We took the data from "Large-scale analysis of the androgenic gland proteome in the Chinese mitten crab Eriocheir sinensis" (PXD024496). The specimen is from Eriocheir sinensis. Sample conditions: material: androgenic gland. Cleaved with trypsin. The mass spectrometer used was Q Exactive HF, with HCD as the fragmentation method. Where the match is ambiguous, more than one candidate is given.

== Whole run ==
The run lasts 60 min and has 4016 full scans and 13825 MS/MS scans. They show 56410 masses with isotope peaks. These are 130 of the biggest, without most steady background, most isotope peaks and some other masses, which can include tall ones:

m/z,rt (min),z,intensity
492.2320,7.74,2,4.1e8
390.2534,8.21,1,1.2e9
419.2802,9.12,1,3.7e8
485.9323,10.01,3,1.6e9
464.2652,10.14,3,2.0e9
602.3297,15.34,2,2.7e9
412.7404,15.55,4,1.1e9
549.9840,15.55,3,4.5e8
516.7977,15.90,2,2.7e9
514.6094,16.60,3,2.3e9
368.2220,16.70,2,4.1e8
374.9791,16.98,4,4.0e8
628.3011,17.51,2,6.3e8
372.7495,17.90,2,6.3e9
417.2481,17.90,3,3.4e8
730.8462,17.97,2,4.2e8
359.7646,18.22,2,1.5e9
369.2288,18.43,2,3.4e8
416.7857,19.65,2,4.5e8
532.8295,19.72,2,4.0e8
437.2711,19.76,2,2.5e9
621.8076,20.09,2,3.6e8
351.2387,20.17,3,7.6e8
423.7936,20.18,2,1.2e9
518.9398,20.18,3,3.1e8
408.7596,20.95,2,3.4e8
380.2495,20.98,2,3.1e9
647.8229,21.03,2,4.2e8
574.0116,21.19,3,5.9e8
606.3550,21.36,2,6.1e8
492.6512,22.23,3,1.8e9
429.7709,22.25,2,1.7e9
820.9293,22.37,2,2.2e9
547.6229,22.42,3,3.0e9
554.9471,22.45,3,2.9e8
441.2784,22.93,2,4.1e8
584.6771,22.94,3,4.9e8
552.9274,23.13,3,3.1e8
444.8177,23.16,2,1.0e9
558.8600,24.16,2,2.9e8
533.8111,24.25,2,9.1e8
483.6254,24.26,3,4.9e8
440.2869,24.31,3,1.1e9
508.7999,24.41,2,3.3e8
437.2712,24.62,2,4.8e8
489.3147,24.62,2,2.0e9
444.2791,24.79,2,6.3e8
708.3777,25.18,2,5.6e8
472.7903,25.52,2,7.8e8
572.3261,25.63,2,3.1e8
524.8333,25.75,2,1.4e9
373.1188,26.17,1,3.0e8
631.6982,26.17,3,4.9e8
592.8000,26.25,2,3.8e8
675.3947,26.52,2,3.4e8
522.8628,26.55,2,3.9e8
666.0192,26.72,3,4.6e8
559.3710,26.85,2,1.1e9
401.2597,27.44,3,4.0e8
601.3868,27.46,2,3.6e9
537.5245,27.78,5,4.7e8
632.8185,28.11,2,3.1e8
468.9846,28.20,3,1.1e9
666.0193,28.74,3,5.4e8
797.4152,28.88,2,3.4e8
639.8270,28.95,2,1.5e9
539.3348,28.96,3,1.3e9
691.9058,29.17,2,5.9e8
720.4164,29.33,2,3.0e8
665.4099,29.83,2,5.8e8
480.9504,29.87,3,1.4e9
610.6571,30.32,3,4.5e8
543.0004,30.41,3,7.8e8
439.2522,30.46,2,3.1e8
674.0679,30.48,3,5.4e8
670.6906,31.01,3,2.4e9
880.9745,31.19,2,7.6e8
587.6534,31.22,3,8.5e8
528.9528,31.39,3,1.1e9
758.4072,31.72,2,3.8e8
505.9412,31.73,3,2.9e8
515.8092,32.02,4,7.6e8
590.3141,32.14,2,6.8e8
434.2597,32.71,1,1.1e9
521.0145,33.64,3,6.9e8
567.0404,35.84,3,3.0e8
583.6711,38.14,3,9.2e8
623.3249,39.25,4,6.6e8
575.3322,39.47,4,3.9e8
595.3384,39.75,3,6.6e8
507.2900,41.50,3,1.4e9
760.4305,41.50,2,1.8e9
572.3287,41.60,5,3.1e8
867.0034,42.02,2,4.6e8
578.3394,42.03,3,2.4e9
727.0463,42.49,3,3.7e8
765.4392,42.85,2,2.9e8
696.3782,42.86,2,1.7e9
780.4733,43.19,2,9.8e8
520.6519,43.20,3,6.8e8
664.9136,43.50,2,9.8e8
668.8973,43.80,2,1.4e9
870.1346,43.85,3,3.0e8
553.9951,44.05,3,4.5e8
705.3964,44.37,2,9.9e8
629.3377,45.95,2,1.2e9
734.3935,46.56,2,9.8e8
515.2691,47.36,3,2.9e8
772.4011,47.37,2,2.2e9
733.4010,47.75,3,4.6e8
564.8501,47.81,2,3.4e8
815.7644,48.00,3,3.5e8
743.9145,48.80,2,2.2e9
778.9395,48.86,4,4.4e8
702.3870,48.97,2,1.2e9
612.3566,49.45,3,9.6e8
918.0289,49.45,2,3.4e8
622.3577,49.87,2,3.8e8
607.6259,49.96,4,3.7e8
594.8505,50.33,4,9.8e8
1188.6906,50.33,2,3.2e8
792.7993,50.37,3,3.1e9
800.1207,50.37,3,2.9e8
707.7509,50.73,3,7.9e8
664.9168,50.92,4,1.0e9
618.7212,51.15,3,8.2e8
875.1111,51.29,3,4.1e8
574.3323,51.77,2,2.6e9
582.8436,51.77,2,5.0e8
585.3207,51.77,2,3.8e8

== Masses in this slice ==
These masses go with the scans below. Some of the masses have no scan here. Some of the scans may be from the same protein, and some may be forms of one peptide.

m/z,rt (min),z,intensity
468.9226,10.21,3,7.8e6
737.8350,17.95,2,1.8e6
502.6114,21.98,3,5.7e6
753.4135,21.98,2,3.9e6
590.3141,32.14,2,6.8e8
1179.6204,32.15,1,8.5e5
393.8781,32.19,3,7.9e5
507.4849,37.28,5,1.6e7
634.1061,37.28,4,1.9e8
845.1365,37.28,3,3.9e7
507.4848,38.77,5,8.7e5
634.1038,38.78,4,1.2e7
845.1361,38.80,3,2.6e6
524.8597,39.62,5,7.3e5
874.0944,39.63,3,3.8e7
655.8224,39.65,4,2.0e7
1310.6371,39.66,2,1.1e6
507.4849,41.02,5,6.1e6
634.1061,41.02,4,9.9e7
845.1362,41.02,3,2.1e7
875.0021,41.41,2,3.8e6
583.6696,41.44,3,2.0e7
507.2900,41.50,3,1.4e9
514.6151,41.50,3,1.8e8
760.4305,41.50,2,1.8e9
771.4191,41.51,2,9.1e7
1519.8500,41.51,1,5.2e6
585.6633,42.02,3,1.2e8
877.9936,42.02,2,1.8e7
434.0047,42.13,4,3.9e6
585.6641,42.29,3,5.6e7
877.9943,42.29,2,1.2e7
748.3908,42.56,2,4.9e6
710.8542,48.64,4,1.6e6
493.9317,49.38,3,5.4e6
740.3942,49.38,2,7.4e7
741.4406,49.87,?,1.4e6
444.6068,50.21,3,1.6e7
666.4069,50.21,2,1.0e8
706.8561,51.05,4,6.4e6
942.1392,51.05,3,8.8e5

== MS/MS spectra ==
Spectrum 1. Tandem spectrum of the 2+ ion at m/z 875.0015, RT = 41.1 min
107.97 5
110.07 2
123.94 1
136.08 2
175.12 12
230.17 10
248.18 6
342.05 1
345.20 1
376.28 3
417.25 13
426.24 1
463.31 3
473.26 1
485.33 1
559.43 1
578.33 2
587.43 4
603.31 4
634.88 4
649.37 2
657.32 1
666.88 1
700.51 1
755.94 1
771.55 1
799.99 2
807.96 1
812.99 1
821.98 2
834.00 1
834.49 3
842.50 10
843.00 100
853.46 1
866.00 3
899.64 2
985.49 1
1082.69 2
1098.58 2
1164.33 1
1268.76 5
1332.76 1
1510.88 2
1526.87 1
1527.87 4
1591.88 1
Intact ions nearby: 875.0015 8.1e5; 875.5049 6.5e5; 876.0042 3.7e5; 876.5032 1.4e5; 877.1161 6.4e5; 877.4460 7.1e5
Fragment matches: 175.12 y1 +R; 417.25 y3 +LE; 603.31 y5 +AD; 587.43 b1 +(tmt)-K(tmt); 700.51 b2 +L; 771.55 b3 +A; 1332.76 b8; 666.88 b8++; 985.49 y9-CH4SO; 1098.58 y10-CH4SO; 1082.69 b6-CH4SO; 1268.76 b8-CH4SO; 1510.88 b10-CH4SO; 559.43 a1; 843.00 precursor-CH4SO++; 866.00 precursor-H2O++; 230.17 intact tag
Proposed peptides:
- (tmt)-K(tmt)LAM(ox)VEADLER	0.99
From: Tropomyosin (A4URH3, Eriocheir sinensis)

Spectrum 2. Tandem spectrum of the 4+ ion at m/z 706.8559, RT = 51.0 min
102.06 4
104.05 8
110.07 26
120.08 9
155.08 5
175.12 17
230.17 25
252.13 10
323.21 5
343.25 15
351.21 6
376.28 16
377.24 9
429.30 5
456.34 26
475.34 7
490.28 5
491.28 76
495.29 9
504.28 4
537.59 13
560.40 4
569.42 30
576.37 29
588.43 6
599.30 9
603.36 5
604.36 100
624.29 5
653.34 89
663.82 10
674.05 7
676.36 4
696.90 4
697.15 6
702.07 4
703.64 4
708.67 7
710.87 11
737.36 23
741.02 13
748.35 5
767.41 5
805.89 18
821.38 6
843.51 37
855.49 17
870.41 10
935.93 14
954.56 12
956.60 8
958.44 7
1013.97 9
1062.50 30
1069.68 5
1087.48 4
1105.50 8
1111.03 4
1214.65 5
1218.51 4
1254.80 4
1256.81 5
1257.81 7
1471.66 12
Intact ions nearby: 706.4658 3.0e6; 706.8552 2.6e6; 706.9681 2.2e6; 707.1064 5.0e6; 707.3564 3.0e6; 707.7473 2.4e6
Fragment matches: 175.12 y1 +R; 653.34 y5; 599.30 y10++; 663.82 y11++ +E; 737.36 y12++ +F; 805.89 y13++ +H; 537.59 y13+++; 870.41 y14++ +E; 935.93 y15++ +M; 624.29 y15+++; 1013.97 y17++ +GV; 1062.50 y18++ +P; 708.67 y18+++; 1111.03 y19++ +P; 741.02 y19+++; 377.24 b1 +(tmt)-F; 491.28 b2 +N; 604.36 b3 +L; 855.49 b6 +PPG; 954.56 b7 +V; 1214.65 b9 +ME; 676.36 b10++ +H; 576.37 a3; 155.08 PG internal; 252.13 PPG internal; 102.06 imm(E); 104.05 imm(M); 110.07 imm(H); 120.08 imm(F); 230.17 intact tag
Proposed peptides:
- (tmt)-FNLPPGVMEHFETATRDPSFFR	0.99
From: Hemocyanin subunit 1 (A0A8K1X2Y2, Eriocheir sinensis)

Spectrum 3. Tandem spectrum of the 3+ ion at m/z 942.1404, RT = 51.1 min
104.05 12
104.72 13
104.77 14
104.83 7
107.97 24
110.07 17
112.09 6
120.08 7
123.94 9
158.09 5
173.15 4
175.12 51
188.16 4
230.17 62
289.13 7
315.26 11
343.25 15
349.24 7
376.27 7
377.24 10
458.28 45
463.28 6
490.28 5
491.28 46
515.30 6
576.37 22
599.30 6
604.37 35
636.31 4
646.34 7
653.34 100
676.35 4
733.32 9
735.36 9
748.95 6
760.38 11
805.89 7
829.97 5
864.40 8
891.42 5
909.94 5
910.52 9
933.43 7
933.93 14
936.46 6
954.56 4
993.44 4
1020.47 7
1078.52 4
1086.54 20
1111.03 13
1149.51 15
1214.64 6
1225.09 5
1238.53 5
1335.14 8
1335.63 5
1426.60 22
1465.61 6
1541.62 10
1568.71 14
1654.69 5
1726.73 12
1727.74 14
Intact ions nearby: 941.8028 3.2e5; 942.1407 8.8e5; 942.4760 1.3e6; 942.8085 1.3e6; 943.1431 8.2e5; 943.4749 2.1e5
The same neutral mass as scan 2, at another charge and at about the same time. Shared peaks include scan 2's b7, b9, b10++, y1, y5, y10++, y13++ and y19++.
Fragment matches: 175.12 y1 +R; 653.34 y5; 599.30 y10++; 805.89 y13++ +HFE; 1111.03 y19++; 377.24 b1 +(tmt)-F; 491.28 b2 +N; 604.37 b3 +L; 954.56 b7; 1214.64 b9 +ME; 676.35 b10++ +H; 1086.54 b17++; 158.09 y1-NH3; 636.31 y5-NH3; 349.24 a1; 463.28 a2; 576.37 a3; 936.46 precursor-NH3+++; 104.05 imm(M); 110.07 imm(H); 112.09 imm(R-NH3); 120.08 imm(F); 230.17 intact tag
Proposed peptides:
- (tmt)-FNLPPGVMEHFETATRDPSFFR	0.90
From: Hemocyanin subunit 1 (A0A8K1X2Y2, Eriocheir sinensis)

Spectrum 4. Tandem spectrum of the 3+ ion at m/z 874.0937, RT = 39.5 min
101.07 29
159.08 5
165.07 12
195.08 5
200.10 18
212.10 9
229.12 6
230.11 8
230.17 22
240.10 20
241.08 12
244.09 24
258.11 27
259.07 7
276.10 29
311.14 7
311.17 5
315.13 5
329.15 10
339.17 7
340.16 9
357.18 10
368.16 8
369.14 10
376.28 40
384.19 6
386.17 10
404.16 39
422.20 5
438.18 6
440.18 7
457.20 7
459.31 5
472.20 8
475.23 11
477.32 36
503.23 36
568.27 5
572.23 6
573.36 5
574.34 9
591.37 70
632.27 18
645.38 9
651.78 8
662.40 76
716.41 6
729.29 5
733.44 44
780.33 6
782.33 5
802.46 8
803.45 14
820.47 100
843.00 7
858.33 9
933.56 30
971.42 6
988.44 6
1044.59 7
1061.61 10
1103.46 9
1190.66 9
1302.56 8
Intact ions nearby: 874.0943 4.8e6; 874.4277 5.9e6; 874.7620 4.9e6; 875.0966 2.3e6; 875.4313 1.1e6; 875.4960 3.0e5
Fragment matches: 376.28 y1 +K(tmt); 477.32 y2 +T; 591.37 y3 +N; 662.40 y4 +A; 733.44 y5 +A; 820.47 y6 +S; 933.56 y7 +L; 1061.61 y8 +Q; 1190.66 y9 +E; 276.10 b2 +M(ox)Q; 404.16 b3 +Q; 503.23 b4 +V; 632.27 b5 +E; 988.44 b8 +NEL; 1103.46 b9 +D; 1302.56 b11 +QA; 459.31 y2-H2O; 573.36 y3-H2O; 574.34 y3-NH3; 645.38 y4-NH3; 716.41 y5-NH3; 802.46 y6-H2O; 803.45 y6-NH3; 1044.59 y8-NH3; 212.10 b2-CH4SO; 259.07 b2-NH3; 340.16 b3-CH4SO; 568.27 b5-CH4SO; 729.29 b6-NH3; 858.33 b7-NH3; 971.42 b8-NH3; 475.23 a4; 159.08 SA internal; 200.10 QA internal; 229.12 VE internal; 230.11 SAA internal; 240.10 QE-H2O internal; 244.09 EN internal; 258.11 QE internal; 311.14 AQE-H2O internal; 315.13 DQA internal; 329.15 AQE internal; 339.17 QVE-H2O internal; 357.18 QVE internal; 368.16 QEQ-H2O internal; 386.17 QEQ internal; 457.20 QAQE internal; 472.20 VENE internal; 101.07 imm(Q); 230.17 intact tag
Proposed peptides:
- M(ox)QQVENELDQAQEQLSAANTK(tmt)	0.99
From: Tropomyosin (A4URH3, Eriocheir sinensis)

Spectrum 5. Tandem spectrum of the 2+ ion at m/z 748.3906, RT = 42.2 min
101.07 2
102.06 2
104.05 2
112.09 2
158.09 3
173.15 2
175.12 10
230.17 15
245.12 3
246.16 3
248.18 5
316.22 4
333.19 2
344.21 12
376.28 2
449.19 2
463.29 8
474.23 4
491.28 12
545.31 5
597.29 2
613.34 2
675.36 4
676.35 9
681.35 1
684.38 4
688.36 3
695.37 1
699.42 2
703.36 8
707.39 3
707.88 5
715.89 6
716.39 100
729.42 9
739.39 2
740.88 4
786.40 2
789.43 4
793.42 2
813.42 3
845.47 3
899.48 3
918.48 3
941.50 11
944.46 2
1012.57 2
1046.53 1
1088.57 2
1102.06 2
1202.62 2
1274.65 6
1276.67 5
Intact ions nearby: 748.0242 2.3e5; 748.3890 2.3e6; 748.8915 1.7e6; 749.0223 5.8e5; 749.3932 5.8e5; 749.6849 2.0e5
Fragment matches: 175.12 y1 +R; 333.19 y3 +AS; 793.42 y7; 344.21 b1 +(tmt)-N; 491.28 b2 +F; 703.36 b4 +PD; 158.09 y1-NH3; 245.12 y2-NH3; 729.42 y7-CH4SO; 941.50 y9-CH4SO; 1088.57 y10-CH4SO; 786.40 b5-CH4SO; 899.48 b6-CH4SO; 1012.57 b7-CH4SO; 316.22 a1; 463.29 a2; 675.36 a4; 716.39 precursor-CH4SO++; 739.39 precursor-H2O++; 104.05 imm(M); 112.09 imm(R-NH3); 230.17 intact tag
Proposed peptides:
- (tmt)-NFPDM(ox)ILSASR	0.98
From: Small ribosomal subunit protein RACK1 (A0A0N9EIN2, Eriocheir sinensis)

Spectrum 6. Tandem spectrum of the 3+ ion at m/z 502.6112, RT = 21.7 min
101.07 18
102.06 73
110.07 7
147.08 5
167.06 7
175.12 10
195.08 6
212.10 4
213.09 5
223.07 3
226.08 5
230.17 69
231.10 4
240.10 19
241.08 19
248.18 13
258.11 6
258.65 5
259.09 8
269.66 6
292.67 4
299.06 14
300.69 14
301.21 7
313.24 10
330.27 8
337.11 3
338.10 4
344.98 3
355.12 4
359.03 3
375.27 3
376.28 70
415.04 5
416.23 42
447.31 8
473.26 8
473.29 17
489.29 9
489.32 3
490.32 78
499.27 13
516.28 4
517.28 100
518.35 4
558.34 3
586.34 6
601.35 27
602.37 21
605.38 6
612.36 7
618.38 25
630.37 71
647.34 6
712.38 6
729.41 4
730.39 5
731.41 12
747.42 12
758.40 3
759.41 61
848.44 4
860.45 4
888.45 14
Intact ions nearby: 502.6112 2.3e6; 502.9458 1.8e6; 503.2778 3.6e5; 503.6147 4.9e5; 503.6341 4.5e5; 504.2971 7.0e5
Fragment matches: 376.28 y1 +K(tmt); 490.32 y2 +N; 618.38 y3 +Q; 747.42 y4 +Q(deam); 301.21 b1 +(tmt)-A; 416.23 b2 +D; 517.28 b3 +T; 630.37 b4 +L; 759.41 b5 +E; 888.45 b6 +Q(deam); 473.29 y2-NH3; 601.35 y3-NH3; 729.41 y4-H2O; 730.39 y4-NH3; 499.27 b3-H2O; 612.36 b4-H2O; 489.29 a3; 602.37 a4; 731.41 a5; 860.45 a6; 231.10 EQ(deam)-CO internal; 241.08 EQ(deam)-H2O internal; 258.11 Q(deam)Q internal; 259.09 EQ(deam) internal; 101.07 imm(Q); 102.06 imm(E); 230.17 intact tag
Proposed peptides:
- (tmt)-ADTLEQ(deam)QNK(tmt)	0.99
From: Tropomyosin (A4URH3, Eriocheir sinensis)

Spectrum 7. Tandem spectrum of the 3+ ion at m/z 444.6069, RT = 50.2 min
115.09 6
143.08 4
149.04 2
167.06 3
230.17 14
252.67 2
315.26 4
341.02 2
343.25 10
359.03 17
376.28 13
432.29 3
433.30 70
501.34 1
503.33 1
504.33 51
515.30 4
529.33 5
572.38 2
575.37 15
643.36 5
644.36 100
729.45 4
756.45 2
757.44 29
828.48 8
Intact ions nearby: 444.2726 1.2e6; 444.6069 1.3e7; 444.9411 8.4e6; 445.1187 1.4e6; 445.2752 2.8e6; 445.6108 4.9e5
Fragment matches: 376.28 y1 +K(tmt); 433.30 y2 +G; 504.33 y3 +A; 252.67 y3++; 575.37 y4 +A; 343.25 b1 +(tmt)-L; 529.33 b2 +W; 644.36 b3 +D; 757.44 b4 +L; 828.48 b5 +A; 315.26 a1; 501.34 a2; 729.45 a4; 115.09 AA-CO internal; 143.08 AA internal; 230.17 intact tag
Proposed peptides:
- (tmt)-LWDLAAGK(tmt)	0.99
From: Small ribosomal subunit protein RACK1 (A0A0N9EIN2, Eriocheir sinensis)

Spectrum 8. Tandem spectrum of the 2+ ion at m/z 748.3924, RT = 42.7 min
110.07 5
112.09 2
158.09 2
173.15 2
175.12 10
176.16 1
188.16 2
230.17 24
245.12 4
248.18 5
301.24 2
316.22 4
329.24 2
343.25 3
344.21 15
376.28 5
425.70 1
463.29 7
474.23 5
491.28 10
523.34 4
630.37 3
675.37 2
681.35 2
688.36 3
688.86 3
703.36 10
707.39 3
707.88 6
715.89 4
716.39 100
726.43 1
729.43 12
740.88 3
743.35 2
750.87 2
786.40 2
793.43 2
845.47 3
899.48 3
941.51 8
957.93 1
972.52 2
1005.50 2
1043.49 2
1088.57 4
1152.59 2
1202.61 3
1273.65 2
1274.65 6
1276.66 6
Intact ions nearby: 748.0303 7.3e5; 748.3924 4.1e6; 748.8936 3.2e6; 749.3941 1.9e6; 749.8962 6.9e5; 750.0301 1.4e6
The same precursor as scan 5. Shared peaks include scan 5's b1, b2, b4, y1 and y7.
Fragment matches: 175.12 y1 +R; 793.43 y7; 1005.50 y9 +PD; 344.21 b1 +(tmt)-N; 491.28 b2 +F; 703.36 b4 +PD; 158.09 y1-NH3; 245.12 y2-NH3; 729.43 y7-CH4SO; 941.51 y9-CH4SO; 1088.57 y10-CH4SO; 786.40 b5-CH4SO; 899.48 b6-CH4SO; 316.22 a1; 463.29 a2; 675.37 a4; 716.39 precursor-CH4SO++; 112.09 imm(R-NH3); 230.17 intact tag
Proposed peptides:
- (tmt)-NFPDM(ox)ILSASR	0.90
From: Small ribosomal subunit protein RACK1 (A0A0N9EIN2, Eriocheir sinensis)

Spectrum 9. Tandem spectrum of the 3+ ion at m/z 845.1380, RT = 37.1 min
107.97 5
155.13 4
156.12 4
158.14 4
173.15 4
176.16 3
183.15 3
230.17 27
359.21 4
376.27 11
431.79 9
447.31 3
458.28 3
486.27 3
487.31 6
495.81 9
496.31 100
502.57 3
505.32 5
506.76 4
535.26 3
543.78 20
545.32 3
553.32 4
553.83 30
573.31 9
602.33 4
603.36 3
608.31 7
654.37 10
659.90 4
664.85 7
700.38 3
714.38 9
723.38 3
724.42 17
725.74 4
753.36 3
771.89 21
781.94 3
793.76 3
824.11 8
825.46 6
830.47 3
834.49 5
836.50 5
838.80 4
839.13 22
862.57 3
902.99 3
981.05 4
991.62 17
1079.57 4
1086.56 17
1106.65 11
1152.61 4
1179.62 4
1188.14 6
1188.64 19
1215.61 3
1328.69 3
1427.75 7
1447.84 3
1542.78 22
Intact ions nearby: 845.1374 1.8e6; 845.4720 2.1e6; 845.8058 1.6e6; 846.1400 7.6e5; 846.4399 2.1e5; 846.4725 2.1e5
Fragment matches: 376.27 y1 +K(tmt); 505.32 y2 +E; 862.57 y3 +K(tmt); 431.79 y3++; 991.62 y4 +E; 496.31 y4++; 1106.65 y5 +N(deam); 553.83 y5++; 603.36 y6++ +V; 659.90 y7++ +L; 1447.84 y8 +E; 724.42 y8++; 781.94 y9++ +D; 902.99 y11++ +LE; 981.05 y12++ +R; 654.37 y12+++; 725.74 y14+++ +VD; 359.21 b1 +(tmt)-E; 458.28 b2 +V; 573.31 b3 +D; 486.27 b6++ +RLE; 1086.56 b7 +D; 543.78 b7++; 1215.61 b8 +E; 608.31 b8++; 1328.69 b9 +L; 664.85 b9++; 1427.75 b10 +V; 714.38 b10++; 1542.78 b11 +N(deam); 771.89 b11++; 1079.57 b14++ +EK(tmt)E; 487.31 y2-H2O; 825.46 b5-NH3; 545.32 a3; 839.13 precursor-H2O+++; 230.17 intact tag
Proposed peptides:
- (tmt)-EVDRLEDELVN(deam)EK(tmt)EK(tmt)	0.99
From: Tropomyosin (A4URH3, Eriocheir sinensis)

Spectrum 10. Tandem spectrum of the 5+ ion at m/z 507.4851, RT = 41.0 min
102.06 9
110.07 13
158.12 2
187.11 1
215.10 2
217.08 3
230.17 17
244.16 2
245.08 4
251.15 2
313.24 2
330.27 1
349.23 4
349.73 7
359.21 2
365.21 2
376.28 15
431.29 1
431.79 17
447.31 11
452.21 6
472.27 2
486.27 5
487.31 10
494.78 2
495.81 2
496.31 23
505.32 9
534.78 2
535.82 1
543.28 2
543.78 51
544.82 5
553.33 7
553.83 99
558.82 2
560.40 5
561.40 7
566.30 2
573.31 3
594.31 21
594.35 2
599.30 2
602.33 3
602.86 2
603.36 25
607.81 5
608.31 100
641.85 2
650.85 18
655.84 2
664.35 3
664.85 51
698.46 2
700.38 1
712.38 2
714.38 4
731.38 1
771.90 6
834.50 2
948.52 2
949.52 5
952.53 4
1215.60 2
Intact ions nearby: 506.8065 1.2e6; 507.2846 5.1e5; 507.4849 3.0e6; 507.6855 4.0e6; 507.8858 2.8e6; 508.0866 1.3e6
The same neutral mass as scan 9, in a different charge state, but 4 min later. The peaks in common include that scan's b10++, b11++, y1, y2, y3++, y4++, y5++ and y6++.
Fragment matches: 376.28 y1 +K(tmt); 505.32 y2 +E; 431.79 y3++ +K(tmt); 496.31 y4++ +E; 553.83 y5++ +N(deam); 603.36 y6++ +V; 602.33 y11+++; 359.21 b1 +(tmt)-E; 573.31 b3 +VD; 365.21 b4++ +R; 486.27 b6++ +LE; 543.78 b7++ +D; 1215.60 b8 +E; 608.31 b8++; 664.85 b9++ +L; 714.38 b10++ +V; 771.90 b11++ +N(deam); 487.31 y2-H2O; 244.16 y2-H2O++; 544.82 y5-H2O++; 594.35 y6-H2O++; 712.38 b4-NH3; 534.78 b7-H2O++; 599.30 b8-H2O++; 655.84 b9-H2O++; 187.11 VD-CO internal; 215.10 VD internal; 217.08 ED-CO internal; 245.08 ED internal; 731.38 N(deam)EK(tmt)E internal; 102.06 imm(E); 230.17 intact tag
Proposed peptides:
- (tmt)-EVDRLEDELVN(deam)EK(tmt)EK(tmt)	0.99
From: Tropomyosin (A4URH3, Eriocheir sinensis)

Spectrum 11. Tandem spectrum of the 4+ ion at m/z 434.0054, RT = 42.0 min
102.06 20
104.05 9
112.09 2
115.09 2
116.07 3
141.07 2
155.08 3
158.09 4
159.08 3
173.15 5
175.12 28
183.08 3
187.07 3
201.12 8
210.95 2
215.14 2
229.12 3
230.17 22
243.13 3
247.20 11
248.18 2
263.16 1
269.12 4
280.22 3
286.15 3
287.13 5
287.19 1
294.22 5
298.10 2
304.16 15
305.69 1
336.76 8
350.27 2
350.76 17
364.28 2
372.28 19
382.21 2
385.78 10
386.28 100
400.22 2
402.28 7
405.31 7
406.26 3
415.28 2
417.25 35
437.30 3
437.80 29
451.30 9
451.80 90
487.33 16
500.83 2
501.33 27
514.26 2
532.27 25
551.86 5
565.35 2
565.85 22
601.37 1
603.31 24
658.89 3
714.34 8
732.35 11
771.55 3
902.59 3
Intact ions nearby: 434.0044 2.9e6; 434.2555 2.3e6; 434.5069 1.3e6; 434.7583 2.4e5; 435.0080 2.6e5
Relative to scan 1, the neutral mass is about 16.00 Da lighter. Shared peaks include scan 1's b3, y1, y3 and y5. Shifted by that mass, divided by the ion's charge: scan 1's b8++ to 658.89.
Fragment matches: 175.12 y1 +R; 304.16 y2 +E; 417.25 y3 +L; 532.27 y4 +D; 603.31 y5 +A; 732.35 y6 +E; 294.22 b1++ +(tmt)-K(tmt); 350.76 b2++ +L; 771.55 b3 +A; 386.28 b3++; 902.59 b4 +M; 451.80 b4++; 501.33 b5++ +V; 565.85 b6++ +E; 601.37 b7++ +A; 658.89 b8++ +D; 158.09 y1-NH3; 286.15 y2-H2O; 287.13 y2-NH3; 400.22 y3-NH3; 514.26 y4-H2O; 714.34 y6-H2O; 159.08 AD-CO internal; 187.07 AD internal; 201.12 VE-CO internal; 215.14 LE-CO internal; 229.12 VE internal; 243.13 LE internal; 102.06 imm(E); 104.05 imm(M); 112.09 imm(R-NH3); 230.17 intact tag
Proposed peptides:
- (tmt)-K(tmt)LAMVEADLER	0.99
From: Tropomyosin (A4URH3, Eriocheir sinensis)

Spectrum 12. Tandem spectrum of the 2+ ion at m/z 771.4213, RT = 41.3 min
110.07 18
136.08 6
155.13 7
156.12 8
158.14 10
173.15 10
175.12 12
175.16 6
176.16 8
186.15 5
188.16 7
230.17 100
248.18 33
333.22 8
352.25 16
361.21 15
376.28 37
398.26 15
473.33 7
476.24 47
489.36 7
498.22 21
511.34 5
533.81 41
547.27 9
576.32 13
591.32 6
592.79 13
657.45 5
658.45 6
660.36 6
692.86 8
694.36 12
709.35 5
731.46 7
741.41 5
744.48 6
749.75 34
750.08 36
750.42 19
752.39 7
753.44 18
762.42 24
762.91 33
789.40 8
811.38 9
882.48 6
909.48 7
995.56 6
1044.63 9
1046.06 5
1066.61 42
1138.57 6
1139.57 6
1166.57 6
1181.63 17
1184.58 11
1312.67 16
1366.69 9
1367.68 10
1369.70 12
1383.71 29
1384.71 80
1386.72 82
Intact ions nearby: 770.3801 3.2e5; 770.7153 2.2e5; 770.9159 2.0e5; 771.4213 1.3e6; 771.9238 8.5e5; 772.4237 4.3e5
Fragment matches: 376.28 y1 +K(tmt); 489.36 y2 +L; 731.46 y4 +NQ; 882.48 y5 +E(na); 995.56 y6 +L; 1066.61 y7 +A; 533.81 y7++; 1181.63 y8 +D; 591.32 y8++; 361.21 b1 +(tmt)-M; 476.24 b2 +D; 547.27 b3 +A; 660.36 b4 +L; 811.38 b5 +E(na); 1166.57 b8 +NQL; 333.22 a1; 1138.57 a8; 762.42 precursor-H2O++; 762.91 precursor-NH3++; 230.17 intact tag; 1139.57 a8 isotope
Proposed peptides:
- (tmt)-MDALENQLK(tmt) with a sodium ion in place of a proton (+21.982 Da); the site is not settled	0.90
From: Tropomyosin (A4URH3, Eriocheir sinensis)

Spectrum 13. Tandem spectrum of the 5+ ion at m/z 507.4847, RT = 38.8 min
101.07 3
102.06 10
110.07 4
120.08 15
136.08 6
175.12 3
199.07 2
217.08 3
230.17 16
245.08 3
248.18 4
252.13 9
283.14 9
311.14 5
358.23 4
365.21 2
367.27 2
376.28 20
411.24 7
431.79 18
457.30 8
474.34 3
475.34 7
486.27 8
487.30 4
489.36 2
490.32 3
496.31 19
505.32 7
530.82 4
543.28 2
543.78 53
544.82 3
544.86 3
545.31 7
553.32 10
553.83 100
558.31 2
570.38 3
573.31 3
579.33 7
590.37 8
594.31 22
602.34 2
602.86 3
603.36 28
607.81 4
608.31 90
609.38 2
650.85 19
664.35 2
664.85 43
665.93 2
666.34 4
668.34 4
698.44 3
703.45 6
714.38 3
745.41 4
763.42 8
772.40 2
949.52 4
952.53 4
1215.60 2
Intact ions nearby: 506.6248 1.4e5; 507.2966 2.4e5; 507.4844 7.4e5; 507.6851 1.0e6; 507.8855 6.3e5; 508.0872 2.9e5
The same precursor as scan 10, but 2 min earlier. The peaks in common include scan 10's b10++, y1, y2, y3++, y4++, y5++, y6++ and y11+++.
Fragment matches: 376.28 y1 +K(tmt); 505.32 y2 +E; 431.79 y3++ +K(tmt); 496.31 y4++ +E; 553.83 y5++ +N(deam); 603.36 y6++ +V; 602.34 y11+++; 573.31 b3 +(tmt)-EVD; 365.21 b4++ +R; 486.27 b6++ +LE; 543.78 b7++ +D; 1215.60 b8 +E; 608.31 b8++; 664.85 b9++ +L; 714.38 b10++ +V; 487.30 y2-H2O; 544.82 y5-H2O++; 545.31 a3; 217.08 ED-CO internal; 245.08 ED internal; 102.06 imm(E); 230.17 intact tag
Proposed peptides:
- (tmt)-EVDRLEDELVN(deam)EK(tmt)EK(tmt)	0.99
From: Tropomyosin (A4URH3, Eriocheir sinensis)

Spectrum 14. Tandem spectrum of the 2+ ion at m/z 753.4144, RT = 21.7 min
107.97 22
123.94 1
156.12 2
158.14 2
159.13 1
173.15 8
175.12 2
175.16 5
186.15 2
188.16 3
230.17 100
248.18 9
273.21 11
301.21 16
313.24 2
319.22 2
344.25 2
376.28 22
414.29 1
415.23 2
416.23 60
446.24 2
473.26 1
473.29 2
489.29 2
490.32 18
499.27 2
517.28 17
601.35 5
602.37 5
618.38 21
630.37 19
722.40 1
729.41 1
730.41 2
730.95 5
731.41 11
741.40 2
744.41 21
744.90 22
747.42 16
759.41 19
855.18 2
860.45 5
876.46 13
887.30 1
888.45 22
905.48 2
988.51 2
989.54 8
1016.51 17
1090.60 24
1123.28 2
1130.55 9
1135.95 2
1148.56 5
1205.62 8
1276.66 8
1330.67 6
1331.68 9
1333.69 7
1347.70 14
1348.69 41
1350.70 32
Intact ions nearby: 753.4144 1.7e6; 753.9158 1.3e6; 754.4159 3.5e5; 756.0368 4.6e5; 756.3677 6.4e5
The same neutral mass as scan 6, at another charge and at about the same time. Shared peaks include scan 6's b3, b4, b5, b6, y1, y2, y3 and y4.
Fragment matches: 376.28 y1 +K(tmt); 490.32 y2 +N; 618.38 y3 +Q; 747.42 y4 +Q(deam); 876.46 y5 +E; 989.54 y6 +L; 1090.60 y7 +T; 1205.62 y8 +D; 301.21 b1 +(tmt)-A; 416.23 b2 +D; 517.28 b3 +T; 630.37 b4 +L; 759.41 b5 +E; 888.45 b6 +Q(deam); 1016.51 b7 +Q; 1130.55 b8 +N; 473.29 y2-NH3; 601.35 y3-NH3; 729.41 y4-H2O; 499.27 b3-H2O; 741.40 b5-H2O; 273.21 a1; 489.29 a3; 602.37 a4; 860.45 a6; 988.51 a7; 744.41 precursor-H2O++; 744.90 precursor-NH3++; 230.17 intact tag
Proposed peptides:
- (tmt)-ADTLEQ(deam)QNK(tmt)	0.99
From: Tropomyosin (A4URH3, Eriocheir sinensis)

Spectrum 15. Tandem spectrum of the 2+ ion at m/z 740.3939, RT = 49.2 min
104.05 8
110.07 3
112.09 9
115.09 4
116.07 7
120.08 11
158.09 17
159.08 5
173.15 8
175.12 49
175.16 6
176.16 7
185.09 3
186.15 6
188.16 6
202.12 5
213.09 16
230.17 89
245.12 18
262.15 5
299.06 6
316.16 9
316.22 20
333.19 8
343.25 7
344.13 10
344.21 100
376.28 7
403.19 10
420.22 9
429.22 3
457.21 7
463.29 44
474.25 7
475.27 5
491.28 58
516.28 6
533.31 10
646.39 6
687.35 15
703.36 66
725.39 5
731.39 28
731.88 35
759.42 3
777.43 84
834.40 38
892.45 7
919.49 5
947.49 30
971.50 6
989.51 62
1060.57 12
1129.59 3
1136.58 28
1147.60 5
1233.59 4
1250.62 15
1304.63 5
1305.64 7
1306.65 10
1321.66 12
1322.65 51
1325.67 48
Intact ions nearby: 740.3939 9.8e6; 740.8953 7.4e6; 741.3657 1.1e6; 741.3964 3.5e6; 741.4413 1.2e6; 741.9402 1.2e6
Compared with scan 5, this peptide measures about 15.99 Da lighter. Recurring here: scan 5's b1, b2, b4, y1 and y3. Shifted by that mass: that scan's y7 to 777.43.
Fragment matches: 175.12 y1 +R; 262.15 y2 +S; 333.19 y3 +A; 420.22 y4 +S; 533.31 y5 +L; 646.39 y6 +I; 777.43 y7 +M; 892.45 y8 +D; 989.51 y9 +P; 1136.58 y10 +F; 344.21 b1 +(tmt)-N; 491.28 b2 +F; 703.36 b4 +PD; 834.40 b5 +M; 947.49 b6 +I; 1060.57 b7 +L; 1147.60 b8 +S; 158.09 y1-NH3; 245.12 y2-NH3; 316.16 y3-NH3; 403.19 y4-NH3; 516.28 y5-NH3; 759.42 y7-H2O; 971.50 y9-H2O; 1129.59 b8-H2O; 316.22 a1; 463.29 a2; 919.49 a6; 731.39 precursor-H2O++; 731.88 precursor-NH3++; 159.08 SA internal; 185.09 PD-CO internal; 213.09 PD internal; 344.13 PDM internal; 457.21 PDMI internal; 104.05 imm(M); 112.09 imm(R-NH3); 120.08 imm(F); 230.17 intact tag
Proposed peptides:
- (tmt)-NFPDMILSASR	0.99
From: Small ribosomal subunit protein RACK1 (A0A0N9EIN2, Eriocheir sinensis)

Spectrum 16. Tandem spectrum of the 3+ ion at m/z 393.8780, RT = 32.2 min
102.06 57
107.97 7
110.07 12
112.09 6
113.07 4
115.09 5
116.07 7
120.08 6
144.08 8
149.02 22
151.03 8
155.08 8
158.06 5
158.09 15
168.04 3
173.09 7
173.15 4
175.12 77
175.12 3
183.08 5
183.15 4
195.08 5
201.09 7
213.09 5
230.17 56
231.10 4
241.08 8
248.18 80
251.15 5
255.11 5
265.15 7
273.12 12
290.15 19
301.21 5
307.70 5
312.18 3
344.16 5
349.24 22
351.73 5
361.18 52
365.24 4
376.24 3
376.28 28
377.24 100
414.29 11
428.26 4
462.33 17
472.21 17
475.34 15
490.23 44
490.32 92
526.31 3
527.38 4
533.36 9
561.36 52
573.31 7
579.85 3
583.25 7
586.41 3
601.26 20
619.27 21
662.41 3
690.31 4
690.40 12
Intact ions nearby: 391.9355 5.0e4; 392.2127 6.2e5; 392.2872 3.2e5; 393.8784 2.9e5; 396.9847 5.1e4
Fragment matches: 175.12 y1 +R; 290.15 y2 +D; 361.18 y3 +A; 490.23 y4 +E; 619.27 y5 +E; 690.31 y6 +A; 377.24 b1 +(tmt)-F; 490.32 b2 +L; 561.36 b3 +A; 690.40 b4 +E; 158.09 y1-NH3; 273.12 y2-NH3; 344.16 y3-NH3; 472.21 y4-H2O; 601.26 y5-H2O; 349.24 a1; 462.33 a2; 533.36 a3; 662.41 a4; 173.09 AE-CO internal; 183.08 AE-H2O internal; 201.09 AE internal; 102.06 imm(E); 112.09 imm(R-NH3); 120.08 imm(F); 230.17 intact tag
Proposed peptides:
- (tmt)-FLAEEADR	0.99
From: Tropomyosin (A4URH3, Eriocheir sinensis)

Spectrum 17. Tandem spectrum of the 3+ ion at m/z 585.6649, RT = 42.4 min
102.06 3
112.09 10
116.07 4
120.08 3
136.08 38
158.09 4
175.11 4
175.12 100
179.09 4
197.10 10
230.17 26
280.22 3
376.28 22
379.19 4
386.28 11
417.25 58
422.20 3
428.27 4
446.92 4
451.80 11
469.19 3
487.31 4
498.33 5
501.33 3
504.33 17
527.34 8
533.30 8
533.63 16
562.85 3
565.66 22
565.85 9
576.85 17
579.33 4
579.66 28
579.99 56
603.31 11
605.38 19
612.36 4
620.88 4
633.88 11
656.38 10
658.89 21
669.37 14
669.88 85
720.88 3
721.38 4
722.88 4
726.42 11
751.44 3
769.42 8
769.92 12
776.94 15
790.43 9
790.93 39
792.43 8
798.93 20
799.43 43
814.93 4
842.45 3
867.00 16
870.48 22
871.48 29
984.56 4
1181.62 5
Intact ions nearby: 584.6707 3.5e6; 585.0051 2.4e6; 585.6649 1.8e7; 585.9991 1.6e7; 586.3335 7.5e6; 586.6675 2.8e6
Compared with scan 11, the neutral mass is about 21.98 Da heavier. Shared peaks include scan 11's b3++, b4++, b5++, y1, y3 and y5. Moved by the same mass, divided by the ion's charge: that scan's b6++ to 576.85, b7++ to 612.36, b8++ to 669.88.
Fragment matches: 175.12 y1 +R; 417.25 y3 +LE; 603.31 y5 +AD; 386.28 b3++ +(tmt)-K(tmt)LA; 451.80 b4++ +M; 501.33 b5++ +V; 576.85 b6++ +E(na); 612.36 b7++ +A; 669.88 b8++ +D; 726.42 b9++ +L; 790.93 b10++ +E; 158.09 y1-NH3; 579.66 precursor-H2O+++; 579.99 precursor-NH3+++; 102.06 imm(E); 112.09 imm(R-NH3); 230.17 intact tag
Proposed peptides:
- (tmt)-K(tmt)LAMVEADLER, carrying a sodium ion in place of a proton (+21.982 Da) at an undetermined site	0.90
From: Tropomyosin (A4URH3, Eriocheir sinensis)

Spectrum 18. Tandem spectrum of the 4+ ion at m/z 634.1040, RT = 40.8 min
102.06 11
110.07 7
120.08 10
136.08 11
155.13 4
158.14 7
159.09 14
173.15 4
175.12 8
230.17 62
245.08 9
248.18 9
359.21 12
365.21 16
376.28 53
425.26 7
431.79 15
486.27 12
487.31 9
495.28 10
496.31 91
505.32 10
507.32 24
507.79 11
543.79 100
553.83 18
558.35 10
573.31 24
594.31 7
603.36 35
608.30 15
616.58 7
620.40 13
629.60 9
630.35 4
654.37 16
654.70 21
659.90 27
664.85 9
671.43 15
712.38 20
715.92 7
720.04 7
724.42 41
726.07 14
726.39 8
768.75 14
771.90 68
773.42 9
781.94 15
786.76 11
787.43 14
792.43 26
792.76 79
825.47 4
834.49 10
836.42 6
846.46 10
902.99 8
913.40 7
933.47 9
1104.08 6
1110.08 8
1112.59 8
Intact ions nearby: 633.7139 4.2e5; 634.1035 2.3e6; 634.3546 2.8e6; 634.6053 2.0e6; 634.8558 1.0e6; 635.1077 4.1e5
The same neutral mass as scan 13, in a different charge state, but 2 min later. The peaks in common include scan 13's b8++, b9++, y1, y2, y3++, y4++, y5++ and y6++.
Fragment matches: 376.28 y1 +K(tmt); 505.32 y2 +E; 431.79 y3++ +K(tmt); 496.31 y4++ +E; 553.83 y5++ +N(deam); 603.36 y6++ +V; 659.90 y7++ +L; 724.42 y8++ +E; 781.94 y9++ +D; 846.46 y10++ +E; 902.99 y11++ +L; 654.37 y12+++ +R; 359.21 b1 +(tmt)-E; 573.31 b3 +VD; 365.21 b4++ +R; 486.27 b6++ +LE; 543.79 b7++ +D; 608.30 b8++ +E; 664.85 b9++ +L; 771.90 b11++ +VN(deam); 836.42 b12++ +E; 720.04 b14+++ +K(tmt)E; 487.31 y2-H2O; 773.42 y9-NH3++; 712.38 b4-NH3; 825.47 b5-NH3; 629.60 precursor-H2O++++; 245.08 ED internal; 102.06 imm(E); 230.17 intact tag; 654.70 y12+++ isotope
Proposed peptides:
- (tmt)-EVDRLEDELVN(deam)EK(tmt)EK(tmt)	0.99
From: Tropomyosin (A4URH3, Eriocheir sinensis)

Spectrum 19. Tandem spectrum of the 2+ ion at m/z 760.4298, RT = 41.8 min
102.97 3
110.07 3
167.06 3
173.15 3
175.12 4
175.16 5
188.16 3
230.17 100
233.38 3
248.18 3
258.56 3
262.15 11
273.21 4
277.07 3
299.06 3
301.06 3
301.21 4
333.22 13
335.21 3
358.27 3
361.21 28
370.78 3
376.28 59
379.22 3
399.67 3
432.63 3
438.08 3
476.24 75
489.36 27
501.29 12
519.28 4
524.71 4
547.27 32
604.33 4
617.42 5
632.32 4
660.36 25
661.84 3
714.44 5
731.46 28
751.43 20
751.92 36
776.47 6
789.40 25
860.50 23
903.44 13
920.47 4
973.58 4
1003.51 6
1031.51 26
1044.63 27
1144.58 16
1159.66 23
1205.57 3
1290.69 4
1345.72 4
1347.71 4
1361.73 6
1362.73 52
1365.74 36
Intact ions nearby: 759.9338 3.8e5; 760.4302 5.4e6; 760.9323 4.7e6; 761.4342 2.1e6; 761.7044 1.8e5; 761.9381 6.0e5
Against scan 12, this peptide measures about 21.98 Da lighter. The peaks in common include that scan's b1, b2, b3, b4, y1, y2 and y4. Moved by the same mass: that scan's b5 to 789.40, b8 to 1144.58, y5 to 860.50, y6 to 973.58, y7 to 1044.63.
Fragment matches: 376.28 y1 +K(tmt); 489.36 y2 +L; 617.42 y3 +Q; 731.46 y4 +N; 860.50 y5 +E; 973.58 y6 +L; 1044.63 y7 +A; 1159.66 y8 +D; 361.21 b1 +(tmt)-M; 476.24 b2 +D; 547.27 b3 +A; 660.36 b4 +L; 789.40 b5 +E; 903.44 b6 +N; 1031.51 b7 +Q; 1144.58 b8 +L; 714.44 y4-NH3; 333.22 a1; 519.28 a3; 1003.51 a7; 751.43 precursor-H2O++; 751.92 precursor-NH3++; 230.17 intact tag
Proposed peptides:
- (tmt)-MDALENQLK(tmt)	0.99
From: Tropomyosin (A4URH3, Eriocheir sinensis)

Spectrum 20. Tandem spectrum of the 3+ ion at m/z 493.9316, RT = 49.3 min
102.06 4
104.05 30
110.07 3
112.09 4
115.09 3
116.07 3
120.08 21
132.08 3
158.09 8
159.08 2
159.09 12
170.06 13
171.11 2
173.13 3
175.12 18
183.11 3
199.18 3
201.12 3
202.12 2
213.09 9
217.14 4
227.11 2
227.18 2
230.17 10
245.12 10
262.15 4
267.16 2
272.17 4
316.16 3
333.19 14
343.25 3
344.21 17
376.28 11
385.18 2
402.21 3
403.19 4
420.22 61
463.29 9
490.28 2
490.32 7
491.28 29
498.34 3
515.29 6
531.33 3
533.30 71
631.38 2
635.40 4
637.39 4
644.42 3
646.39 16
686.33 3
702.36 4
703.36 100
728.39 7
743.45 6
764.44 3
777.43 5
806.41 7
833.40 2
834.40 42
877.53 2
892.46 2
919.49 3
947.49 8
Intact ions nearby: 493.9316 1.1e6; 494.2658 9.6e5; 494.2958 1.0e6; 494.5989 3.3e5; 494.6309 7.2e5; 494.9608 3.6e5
The same neutral mass as scan 15, in a different charge state and at about the same time. The peaks in common include scan 15's y1, y2, y3, y4, y5, y6, y7 and y8.
Fragment matches: 175.12 y1 +R; 262.15 y2 +S; 333.19 y3 +A; 420.22 y4 +S; 533.30 y5 +L; 267.16 y5++; 646.39 y6 +I; 777.43 y7 +M; 892.46 y8 +D; 344.21 b1 +(tmt)-N; 491.28 b2 +F; 703.36 b4 +PD; 834.40 b5 +M; 947.49 b6 +I; 158.09 y1-NH3; 245.12 y2-NH3; 316.16 y3-NH3; 402.21 y4-H2O; 403.19 y4-NH3; 515.29 y5-H2O; 686.33 b4-NH3; 463.29 a2; 806.41 a5; 919.49 a6; 159.08 SA internal; 173.13 LS-CO internal; 183.11 LS-H2O internal; 199.18 IL-CO internal; 201.12 LS internal; 213.09 PD internal; 227.18 IL internal; 104.05 imm(M); 112.09 imm(R-NH3); 120.08 imm(F); 230.17 intact tag
Proposed peptides:
- (tmt)-NFPDMILSASR	0.99
From: Small ribosomal subunit protein RACK1 (A0A0N9EIN2, Eriocheir sinensis)

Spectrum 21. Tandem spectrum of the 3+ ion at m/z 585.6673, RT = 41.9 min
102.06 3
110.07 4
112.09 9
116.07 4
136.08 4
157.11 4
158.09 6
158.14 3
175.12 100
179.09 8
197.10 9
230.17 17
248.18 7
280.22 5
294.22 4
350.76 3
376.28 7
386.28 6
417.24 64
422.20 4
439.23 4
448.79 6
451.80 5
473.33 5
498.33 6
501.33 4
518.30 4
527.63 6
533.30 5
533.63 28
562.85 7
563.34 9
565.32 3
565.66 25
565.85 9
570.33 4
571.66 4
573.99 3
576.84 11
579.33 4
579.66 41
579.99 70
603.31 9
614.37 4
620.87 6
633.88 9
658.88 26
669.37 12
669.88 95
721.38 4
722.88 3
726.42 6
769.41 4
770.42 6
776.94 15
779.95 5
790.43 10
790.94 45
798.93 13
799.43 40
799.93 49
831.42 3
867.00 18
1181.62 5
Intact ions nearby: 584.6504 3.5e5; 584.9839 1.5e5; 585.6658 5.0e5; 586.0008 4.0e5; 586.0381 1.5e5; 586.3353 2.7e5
Same precursor as scan 17. The peaks in common include that scan's b5++, b6++, b8++, b9++, b10++, y1, y3 and y5.
Fragment matches: 175.12 y1 +R; 417.24 y3 +LE; 603.31 y5 +AD; 294.22 b1++ +(tmt)-K(tmt); 350.76 b2++ +L; 386.28 b3++ +A; 451.80 b4++ +M; 501.33 b5++ +V; 576.84 b6++ +E(na); 669.88 b8++ +AD; 726.42 b9++ +L; 790.94 b10++ +E; 157.11 y1-H2O; 158.09 y1-NH3; 579.66 precursor-H2O+++; 579.99 precursor-NH3+++; 102.06 imm(E); 112.09 imm(R-NH3); 230.17 intact tag
Proposed peptides:
- (tmt)-K(tmt)LAMVEADLER with a sodium ion in place of a proton (+21.982 Da); the site is not settled	0.90
From: Tropomyosin (A4URH3, Eriocheir sinensis)

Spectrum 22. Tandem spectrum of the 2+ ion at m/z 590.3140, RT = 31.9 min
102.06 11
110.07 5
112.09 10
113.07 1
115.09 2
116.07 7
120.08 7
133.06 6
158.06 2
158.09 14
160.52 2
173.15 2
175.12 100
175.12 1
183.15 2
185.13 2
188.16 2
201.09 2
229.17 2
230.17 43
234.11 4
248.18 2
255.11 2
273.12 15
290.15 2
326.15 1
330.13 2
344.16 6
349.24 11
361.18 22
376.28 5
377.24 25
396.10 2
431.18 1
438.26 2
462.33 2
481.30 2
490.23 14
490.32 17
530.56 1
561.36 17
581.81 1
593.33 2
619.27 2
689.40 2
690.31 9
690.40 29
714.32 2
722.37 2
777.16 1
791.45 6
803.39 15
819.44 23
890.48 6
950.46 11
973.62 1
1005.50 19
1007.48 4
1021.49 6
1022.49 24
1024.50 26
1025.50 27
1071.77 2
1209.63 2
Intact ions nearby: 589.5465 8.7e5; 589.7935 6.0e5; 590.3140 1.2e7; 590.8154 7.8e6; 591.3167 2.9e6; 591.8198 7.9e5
Same neutral mass as scan 16, in a different charge state and at about the same time. The peaks in common include that scan's b3, b4, y1, y2, y3, y4, y5 and y6.
Fragment matches: 175.12 y1 +R; 290.15 y2 +D; 361.18 y3 +A; 490.23 y4 +E; 619.27 y5 +E; 690.31 y6 +A; 803.39 y7 +L; 377.24 b1 +(tmt)-F; 490.32 b2 +L; 561.36 b3 +A; 690.40 b4 +E; 819.44 b5 +E; 890.48 b6 +A; 1005.50 b7 +D; 158.09 y1-NH3; 273.12 y2-NH3; 344.16 y3-NH3; 349.24 a1; 462.33 a2; 791.45 a5; 185.13 LA internal; 201.09 AE internal; 330.13 AEE internal; 102.06 imm(E); 112.09 imm(R-NH3); 120.08 imm(F); 230.17 intact tag
Proposed peptides:
- (tmt)-FLAEEADR	0.99
From: Tropomyosin (A4URH3, Eriocheir sinensis)

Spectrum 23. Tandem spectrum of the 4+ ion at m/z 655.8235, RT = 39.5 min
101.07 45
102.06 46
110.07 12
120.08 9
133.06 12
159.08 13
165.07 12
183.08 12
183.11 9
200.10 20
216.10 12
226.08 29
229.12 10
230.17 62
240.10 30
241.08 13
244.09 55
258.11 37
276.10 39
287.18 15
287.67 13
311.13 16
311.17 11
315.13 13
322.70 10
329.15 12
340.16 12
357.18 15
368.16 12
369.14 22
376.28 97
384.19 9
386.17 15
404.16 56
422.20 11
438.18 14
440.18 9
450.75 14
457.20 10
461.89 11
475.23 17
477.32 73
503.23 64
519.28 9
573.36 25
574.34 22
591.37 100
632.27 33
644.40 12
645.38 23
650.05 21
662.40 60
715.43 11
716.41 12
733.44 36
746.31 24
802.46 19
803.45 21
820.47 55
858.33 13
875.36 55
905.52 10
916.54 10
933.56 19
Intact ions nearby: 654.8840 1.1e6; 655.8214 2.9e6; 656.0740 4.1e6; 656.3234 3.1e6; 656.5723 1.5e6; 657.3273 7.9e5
Same neutral mass as scan 4, at another charge and at about the same time. The peaks in common include that scan's b5, y1, y2, y3, y4, y5, y6 and y7.
Fragment matches: 376.28 y1 +K(tmt); 477.32 y2 +T; 591.37 y3 +N; 662.40 y4 +A; 733.44 y5 +A; 820.47 y6 +S; 933.56 y7 +L; 276.10 b2 +M(ox)Q; 404.16 b3 +Q; 503.23 b4 +V; 632.27 b5 +E; 746.31 b6 +N; 875.36 b7 +E; 573.36 y3-H2O; 574.34 y3-NH3; 287.18 y3-H2O++; 287.67 y3-NH3++; 644.40 y4-H2O; 645.38 y4-NH3; 322.70 y4-H2O++; 715.43 y5-H2O; 716.41 y5-NH3; 802.46 y6-H2O; 803.45 y6-NH3; 916.54 y7-NH3; 340.16 b3-CH4SO; 858.33 b7-NH3; 475.23 a4; 159.08 SA internal; 200.10 QA internal; 216.10 NT internal; 226.08 EN-H2O internal; 229.12 VE internal; 240.10 QE-H2O internal; 244.09 EN internal; 258.11 QE internal; 311.13 AQE-H2O internal; 315.13 DQA internal; 329.15 AQE internal; 357.18 QVE internal; 368.16 QEQ-H2O internal; 386.17 QEQ internal; 457.20 QAQE internal; 101.07 imm(Q); 102.06 imm(E); 230.17 intact tag
Proposed peptides:
- M(ox)QQVENELDQAQEQLSAANTK(tmt)	0.99
From: Tropomyosin (A4URH3, Eriocheir sinensis)

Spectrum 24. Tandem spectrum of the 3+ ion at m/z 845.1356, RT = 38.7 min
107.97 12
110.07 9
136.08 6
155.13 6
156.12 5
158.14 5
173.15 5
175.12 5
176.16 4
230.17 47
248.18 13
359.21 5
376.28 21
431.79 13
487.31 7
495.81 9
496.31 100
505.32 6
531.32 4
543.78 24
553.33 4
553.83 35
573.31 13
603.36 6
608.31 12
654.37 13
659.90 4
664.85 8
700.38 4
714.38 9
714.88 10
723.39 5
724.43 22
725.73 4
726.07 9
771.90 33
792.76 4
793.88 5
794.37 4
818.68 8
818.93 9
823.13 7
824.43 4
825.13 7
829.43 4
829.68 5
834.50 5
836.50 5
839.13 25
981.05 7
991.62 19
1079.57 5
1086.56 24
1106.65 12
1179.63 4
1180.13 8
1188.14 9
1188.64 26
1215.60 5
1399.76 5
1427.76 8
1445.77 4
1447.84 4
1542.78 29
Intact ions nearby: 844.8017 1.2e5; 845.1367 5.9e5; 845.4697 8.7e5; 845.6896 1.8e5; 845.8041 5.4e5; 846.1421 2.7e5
Same neutral mass as scan 18, at another charge, but 2 min earlier. The peaks in common include scan 18's y2, y3++, y4++, y5++, y6++, y7++, y8++ and y12+++.
Fragment matches: 376.28 y1 +K(tmt); 505.32 y2 +E; 431.79 y3++ +K(tmt); 991.62 y4 +E; 496.31 y4++; 1106.65 y5 +N(deam); 553.83 y5++; 603.36 y6++ +V; 659.90 y7++ +L; 1447.84 y8 +E; 724.43 y8++; 981.05 y12++; 654.37 y12+++; 725.73 y14+++ +VD; 359.21 b1 +(tmt)-E; 573.31 b3 +VD; 1086.56 b7; 543.78 b7++; 1215.60 b8 +E; 608.31 b8++; 664.85 b9++ +L; 1427.76 b10 +V; 714.38 b10++; 1542.78 b11 +N(deam); 771.90 b11++; 1079.57 b14++ +EK(tmt)E; 487.31 y2-H2O; 1399.76 a10; 839.13 precursor-H2O+++; 230.17 intact tag; 714.88 b10++ isotope; 726.07 y14+++ isotope
Proposed peptides:
- (tmt)-EVDRLEDELVN(deam)EK(tmt)EK(tmt)	0.99
From: Tropomyosin (A4URH3, Eriocheir sinensis)

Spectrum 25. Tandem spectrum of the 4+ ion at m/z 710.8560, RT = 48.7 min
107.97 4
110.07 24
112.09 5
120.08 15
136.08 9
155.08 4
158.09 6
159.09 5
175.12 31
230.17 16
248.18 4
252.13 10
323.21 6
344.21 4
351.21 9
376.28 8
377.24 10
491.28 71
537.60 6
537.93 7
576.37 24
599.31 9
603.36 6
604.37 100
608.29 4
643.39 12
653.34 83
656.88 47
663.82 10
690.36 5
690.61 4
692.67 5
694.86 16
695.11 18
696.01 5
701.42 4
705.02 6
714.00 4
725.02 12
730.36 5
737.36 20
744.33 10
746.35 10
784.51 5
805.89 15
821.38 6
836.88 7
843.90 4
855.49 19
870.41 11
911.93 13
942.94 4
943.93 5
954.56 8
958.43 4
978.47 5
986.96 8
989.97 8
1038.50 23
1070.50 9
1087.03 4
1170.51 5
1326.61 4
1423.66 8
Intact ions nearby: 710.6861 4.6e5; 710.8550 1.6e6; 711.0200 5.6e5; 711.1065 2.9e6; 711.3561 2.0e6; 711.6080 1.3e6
Compared with scan 3, this peptide measures about 16.00 Da heavier. The peaks in common include scan 3's b1, b2, b3, b7, y1, y5, y10++ and y13++.
Fragment matches: 175.12 y1 +R; 653.34 y5; 599.31 y10++; 663.82 y11++ +E; 737.36 y12++ +F; 805.89 y13++ +H; 537.60 y13+++; 870.41 y14++ +E; 943.93 y15++ +M(ox); 1070.50 y18++ +PGV; 714.00 y18+++; 746.35 y19+++ +P; 377.24 b1 +(tmt)-F; 491.28 b2 +N; 604.37 b3 +L; 701.42 b4 +P; 855.49 b6 +PG; 954.56 b7 +V; 158.09 y1-NH3; 911.93 y15-CH4SO++; 1038.50 y18-CH4SO++; 576.37 a3; 694.86 precursor-CH4SO++++; 155.08 PG internal; 252.13 PPG internal; 110.07 imm(H); 112.09 imm(R-NH3); 120.08 imm(F); 230.17 intact tag; 537.93 y13+++ isotope; 695.11 precursor-CH4SO++++ isotope
Proposed peptides:
- (tmt)-FNLPPGVM(ox)EHFETATRDPSFFR	0.99
From: Hemocyanin subunit 1 (A0A8K1X2Y2, Eriocheir sinensis)

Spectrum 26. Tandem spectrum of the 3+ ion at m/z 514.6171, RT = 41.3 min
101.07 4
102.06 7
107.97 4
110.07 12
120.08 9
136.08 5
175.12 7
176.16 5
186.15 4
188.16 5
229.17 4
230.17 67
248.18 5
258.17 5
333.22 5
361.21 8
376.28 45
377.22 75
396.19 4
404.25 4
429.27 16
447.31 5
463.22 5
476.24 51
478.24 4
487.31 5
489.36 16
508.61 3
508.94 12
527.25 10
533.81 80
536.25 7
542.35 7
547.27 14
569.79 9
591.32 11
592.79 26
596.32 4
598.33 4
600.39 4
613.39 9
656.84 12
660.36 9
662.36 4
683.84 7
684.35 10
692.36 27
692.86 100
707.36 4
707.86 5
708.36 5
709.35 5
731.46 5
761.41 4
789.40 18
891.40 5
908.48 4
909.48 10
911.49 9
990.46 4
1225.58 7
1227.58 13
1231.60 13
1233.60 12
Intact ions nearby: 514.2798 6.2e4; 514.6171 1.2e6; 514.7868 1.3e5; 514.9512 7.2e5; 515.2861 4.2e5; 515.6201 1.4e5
Same neutral mass as scan 12, in a different charge state and at about the same time. Recurring here: scan 12's b2, b3, b4, y1, y2, y4, y7++ and y8++.
Fragment matches: 376.28 y1 +K(tmt); 489.36 y2 +L; 731.46 y4 +NQ; 533.81 y7++ +ALE(na); 591.32 y8++ +D; 361.21 b1 +(tmt)-M; 476.24 b2 +D; 547.27 b3 +A; 660.36 b4 +L; 600.39 y3-NH3; 333.22 a1; 508.61 precursor-H2O+++; 508.94 precursor-NH3+++; 101.07 imm(Q); 230.17 intact tag
Proposed peptides:
- (tmt)-MDALENQLK(tmt), carrying a sodium ion in place of a proton (+21.982 Da) at an undetermined site	0.90
From: Tropomyosin (A4URH3, Eriocheir sinensis)

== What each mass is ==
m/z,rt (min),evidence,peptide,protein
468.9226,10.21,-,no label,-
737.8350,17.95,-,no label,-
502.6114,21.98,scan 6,(tmt)-ADTLEQ(deam)QNK(tmt),Tropomyosin (A4URH3)
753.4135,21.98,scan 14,(tmt)-ADTLEQ(deam)QNK(tmt),Tropomyosin (A4URH3)
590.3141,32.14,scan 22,(tmt)-FLAEEADR,Tropomyosin (A4URH3)
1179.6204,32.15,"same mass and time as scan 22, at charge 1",(tmt)-FLAEEADR,Tropomyosin (A4URH3)
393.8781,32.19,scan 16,(tmt)-FLAEEADR,Tropomyosin (A4URH3)
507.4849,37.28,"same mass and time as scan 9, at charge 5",(tmt)-EVDRLEDELVN(deam)EK(tmt)EK(tmt),Tropomyosin (A4URH3)
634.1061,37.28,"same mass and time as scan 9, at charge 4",(tmt)-EVDRLEDELVN(deam)EK(tmt)EK(tmt),Tropomyosin (A4URH3)
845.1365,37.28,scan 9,(tmt)-EVDRLEDELVN(deam)EK(tmt)EK(tmt),Tropomyosin (A4URH3)
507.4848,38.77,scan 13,(tmt)-EVDRLEDELVN(deam)EK(tmt)EK(tmt),Tropomyosin (A4URH3)
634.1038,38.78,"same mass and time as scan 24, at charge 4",(tmt)-EVDRLEDELVN(deam)EK(tmt)EK(tmt),Tropomyosin (A4URH3)
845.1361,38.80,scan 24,(tmt)-EVDRLEDELVN(deam)EK(tmt)EK(tmt),Tropomyosin (A4URH3)
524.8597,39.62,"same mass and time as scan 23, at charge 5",M(ox)QQVENELDQAQEQLSAANTK(tmt),Tropomyosin (A4URH3)
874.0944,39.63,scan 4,M(ox)QQVENELDQAQEQLSAANTK(tmt),Tropomyosin (A4URH3)
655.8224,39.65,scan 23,M(ox)QQVENELDQAQEQLSAANTK(tmt),Tropomyosin (A4URH3)
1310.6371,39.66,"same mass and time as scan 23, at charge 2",M(ox)QQVENELDQAQEQLSAANTK(tmt),Tropomyosin (A4URH3)
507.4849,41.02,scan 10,(tmt)-EVDRLEDELVN(deam)EK(tmt)EK(tmt),Tropomyosin (A4URH3)
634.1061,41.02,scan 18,(tmt)-EVDRLEDELVN(deam)EK(tmt)EK(tmt),Tropomyosin (A4URH3)
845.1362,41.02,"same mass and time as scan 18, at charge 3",(tmt)-EVDRLEDELVN(deam)EK(tmt)EK(tmt),Tropomyosin (A4URH3)
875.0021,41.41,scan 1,(tmt)-K(tmt)LAM(ox)VEADLER,Tropomyosin (A4URH3)
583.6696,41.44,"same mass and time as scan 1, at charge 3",(tmt)-K(tmt)LAM(ox)VEADLER,Tropomyosin (A4URH3)
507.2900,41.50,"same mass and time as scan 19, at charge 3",(tmt)-MDALENQLK(tmt),Tropomyosin (A4URH3)
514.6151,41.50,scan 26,"(tmt)-MDALENQLK(tmt) plus a sodium ion in place of a proton (+21.982 Da), site not determined",Tropomyosin (A4URH3)
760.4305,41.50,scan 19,(tmt)-MDALENQLK(tmt),Tropomyosin (A4URH3)
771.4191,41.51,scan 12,"(tmt)-MDALENQLK(tmt), carrying a sodium ion in place of a proton (+21.982 Da) at an undetermined site",Tropomyosin (A4URH3)
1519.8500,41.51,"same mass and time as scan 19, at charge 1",(tmt)-MDALENQLK(tmt),Tropomyosin (A4URH3)
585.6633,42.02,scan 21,(tmt)-K(tmt)LAMVEADLER with a sodium ion in place of a proton (+21.982 Da); the site is not settled,Tropomyosin (A4URH3)
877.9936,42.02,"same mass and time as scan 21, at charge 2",(tmt)-K(tmt)LAMVEADLER with a sodium ion in place of a proton (+21.982 Da) (unlocalised),Tropomyosin (A4URH3)
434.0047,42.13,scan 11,(tmt)-K(tmt)LAMVEADLER,Tropomyosin (A4URH3)
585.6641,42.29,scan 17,(tmt)-K(tmt)LAMVEADLER with a sodium ion in place of a proton (+21.982 Da) (unlocalised),Tropomyosin (A4URH3)
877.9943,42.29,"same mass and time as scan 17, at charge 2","(tmt)-K(tmt)LAMVEADLER plus a sodium ion in place of a proton (+21.982 Da), site not determined",Tropomyosin (A4URH3)
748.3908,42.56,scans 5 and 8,(tmt)-NFPDM(ox)ILSASR,Small ribosomal subunit protein RACK1 (A0A0N9EIN2)
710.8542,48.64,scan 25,(tmt)-FNLPPGVM(ox)EHFETATRDPSFFR,Hemocyanin subunit 1 (A0A8K1X2Y2)
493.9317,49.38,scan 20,(tmt)-NFPDMILSASR,Small ribosomal subunit protein RACK1 (A0A0N9EIN2)
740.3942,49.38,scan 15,(tmt)-NFPDMILSASR,Small ribosomal subunit protein RACK1 (A0A0N9EIN2)
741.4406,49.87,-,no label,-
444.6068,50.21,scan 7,(tmt)-LWDLAAGK(tmt),Small ribosomal subunit protein RACK1 (A0A0N9EIN2)
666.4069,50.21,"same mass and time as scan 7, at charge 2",(tmt)-LWDLAAGK(tmt),Small ribosomal subunit protein RACK1 (A0A0N9EIN2)
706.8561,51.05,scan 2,(tmt)-FNLPPGVMEHFETATRDPSFFR,Hemocyanin subunit 1 (A0A8K1X2Y2)
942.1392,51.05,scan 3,(tmt)-FNLPPGVMEHFETATRDPSFFR,Hemocyanin subunit 1 (A0A8K1X2Y2)

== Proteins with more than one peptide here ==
- Scans 1, 4, 6, 9, 10, 11, 12, 13, 14, 16, 17, 18, 19, 21, 22, 23, 24 and 26: 6 peptides of Tropomyosin (A4URH3, Eriocheir sinensis). These scans cover residues 22-30, 50-70, 141-149, 153-160, 168-178 and 252-266 of its 284 residues.
- Scans 5, 7, 8, 15 and 20: 2 peptides of Small ribosomal subunit protein RACK1 (A0A0N9EIN2, Eriocheir sinensis). These scans cover residues 26-36 and 89-96 of its 318 residues.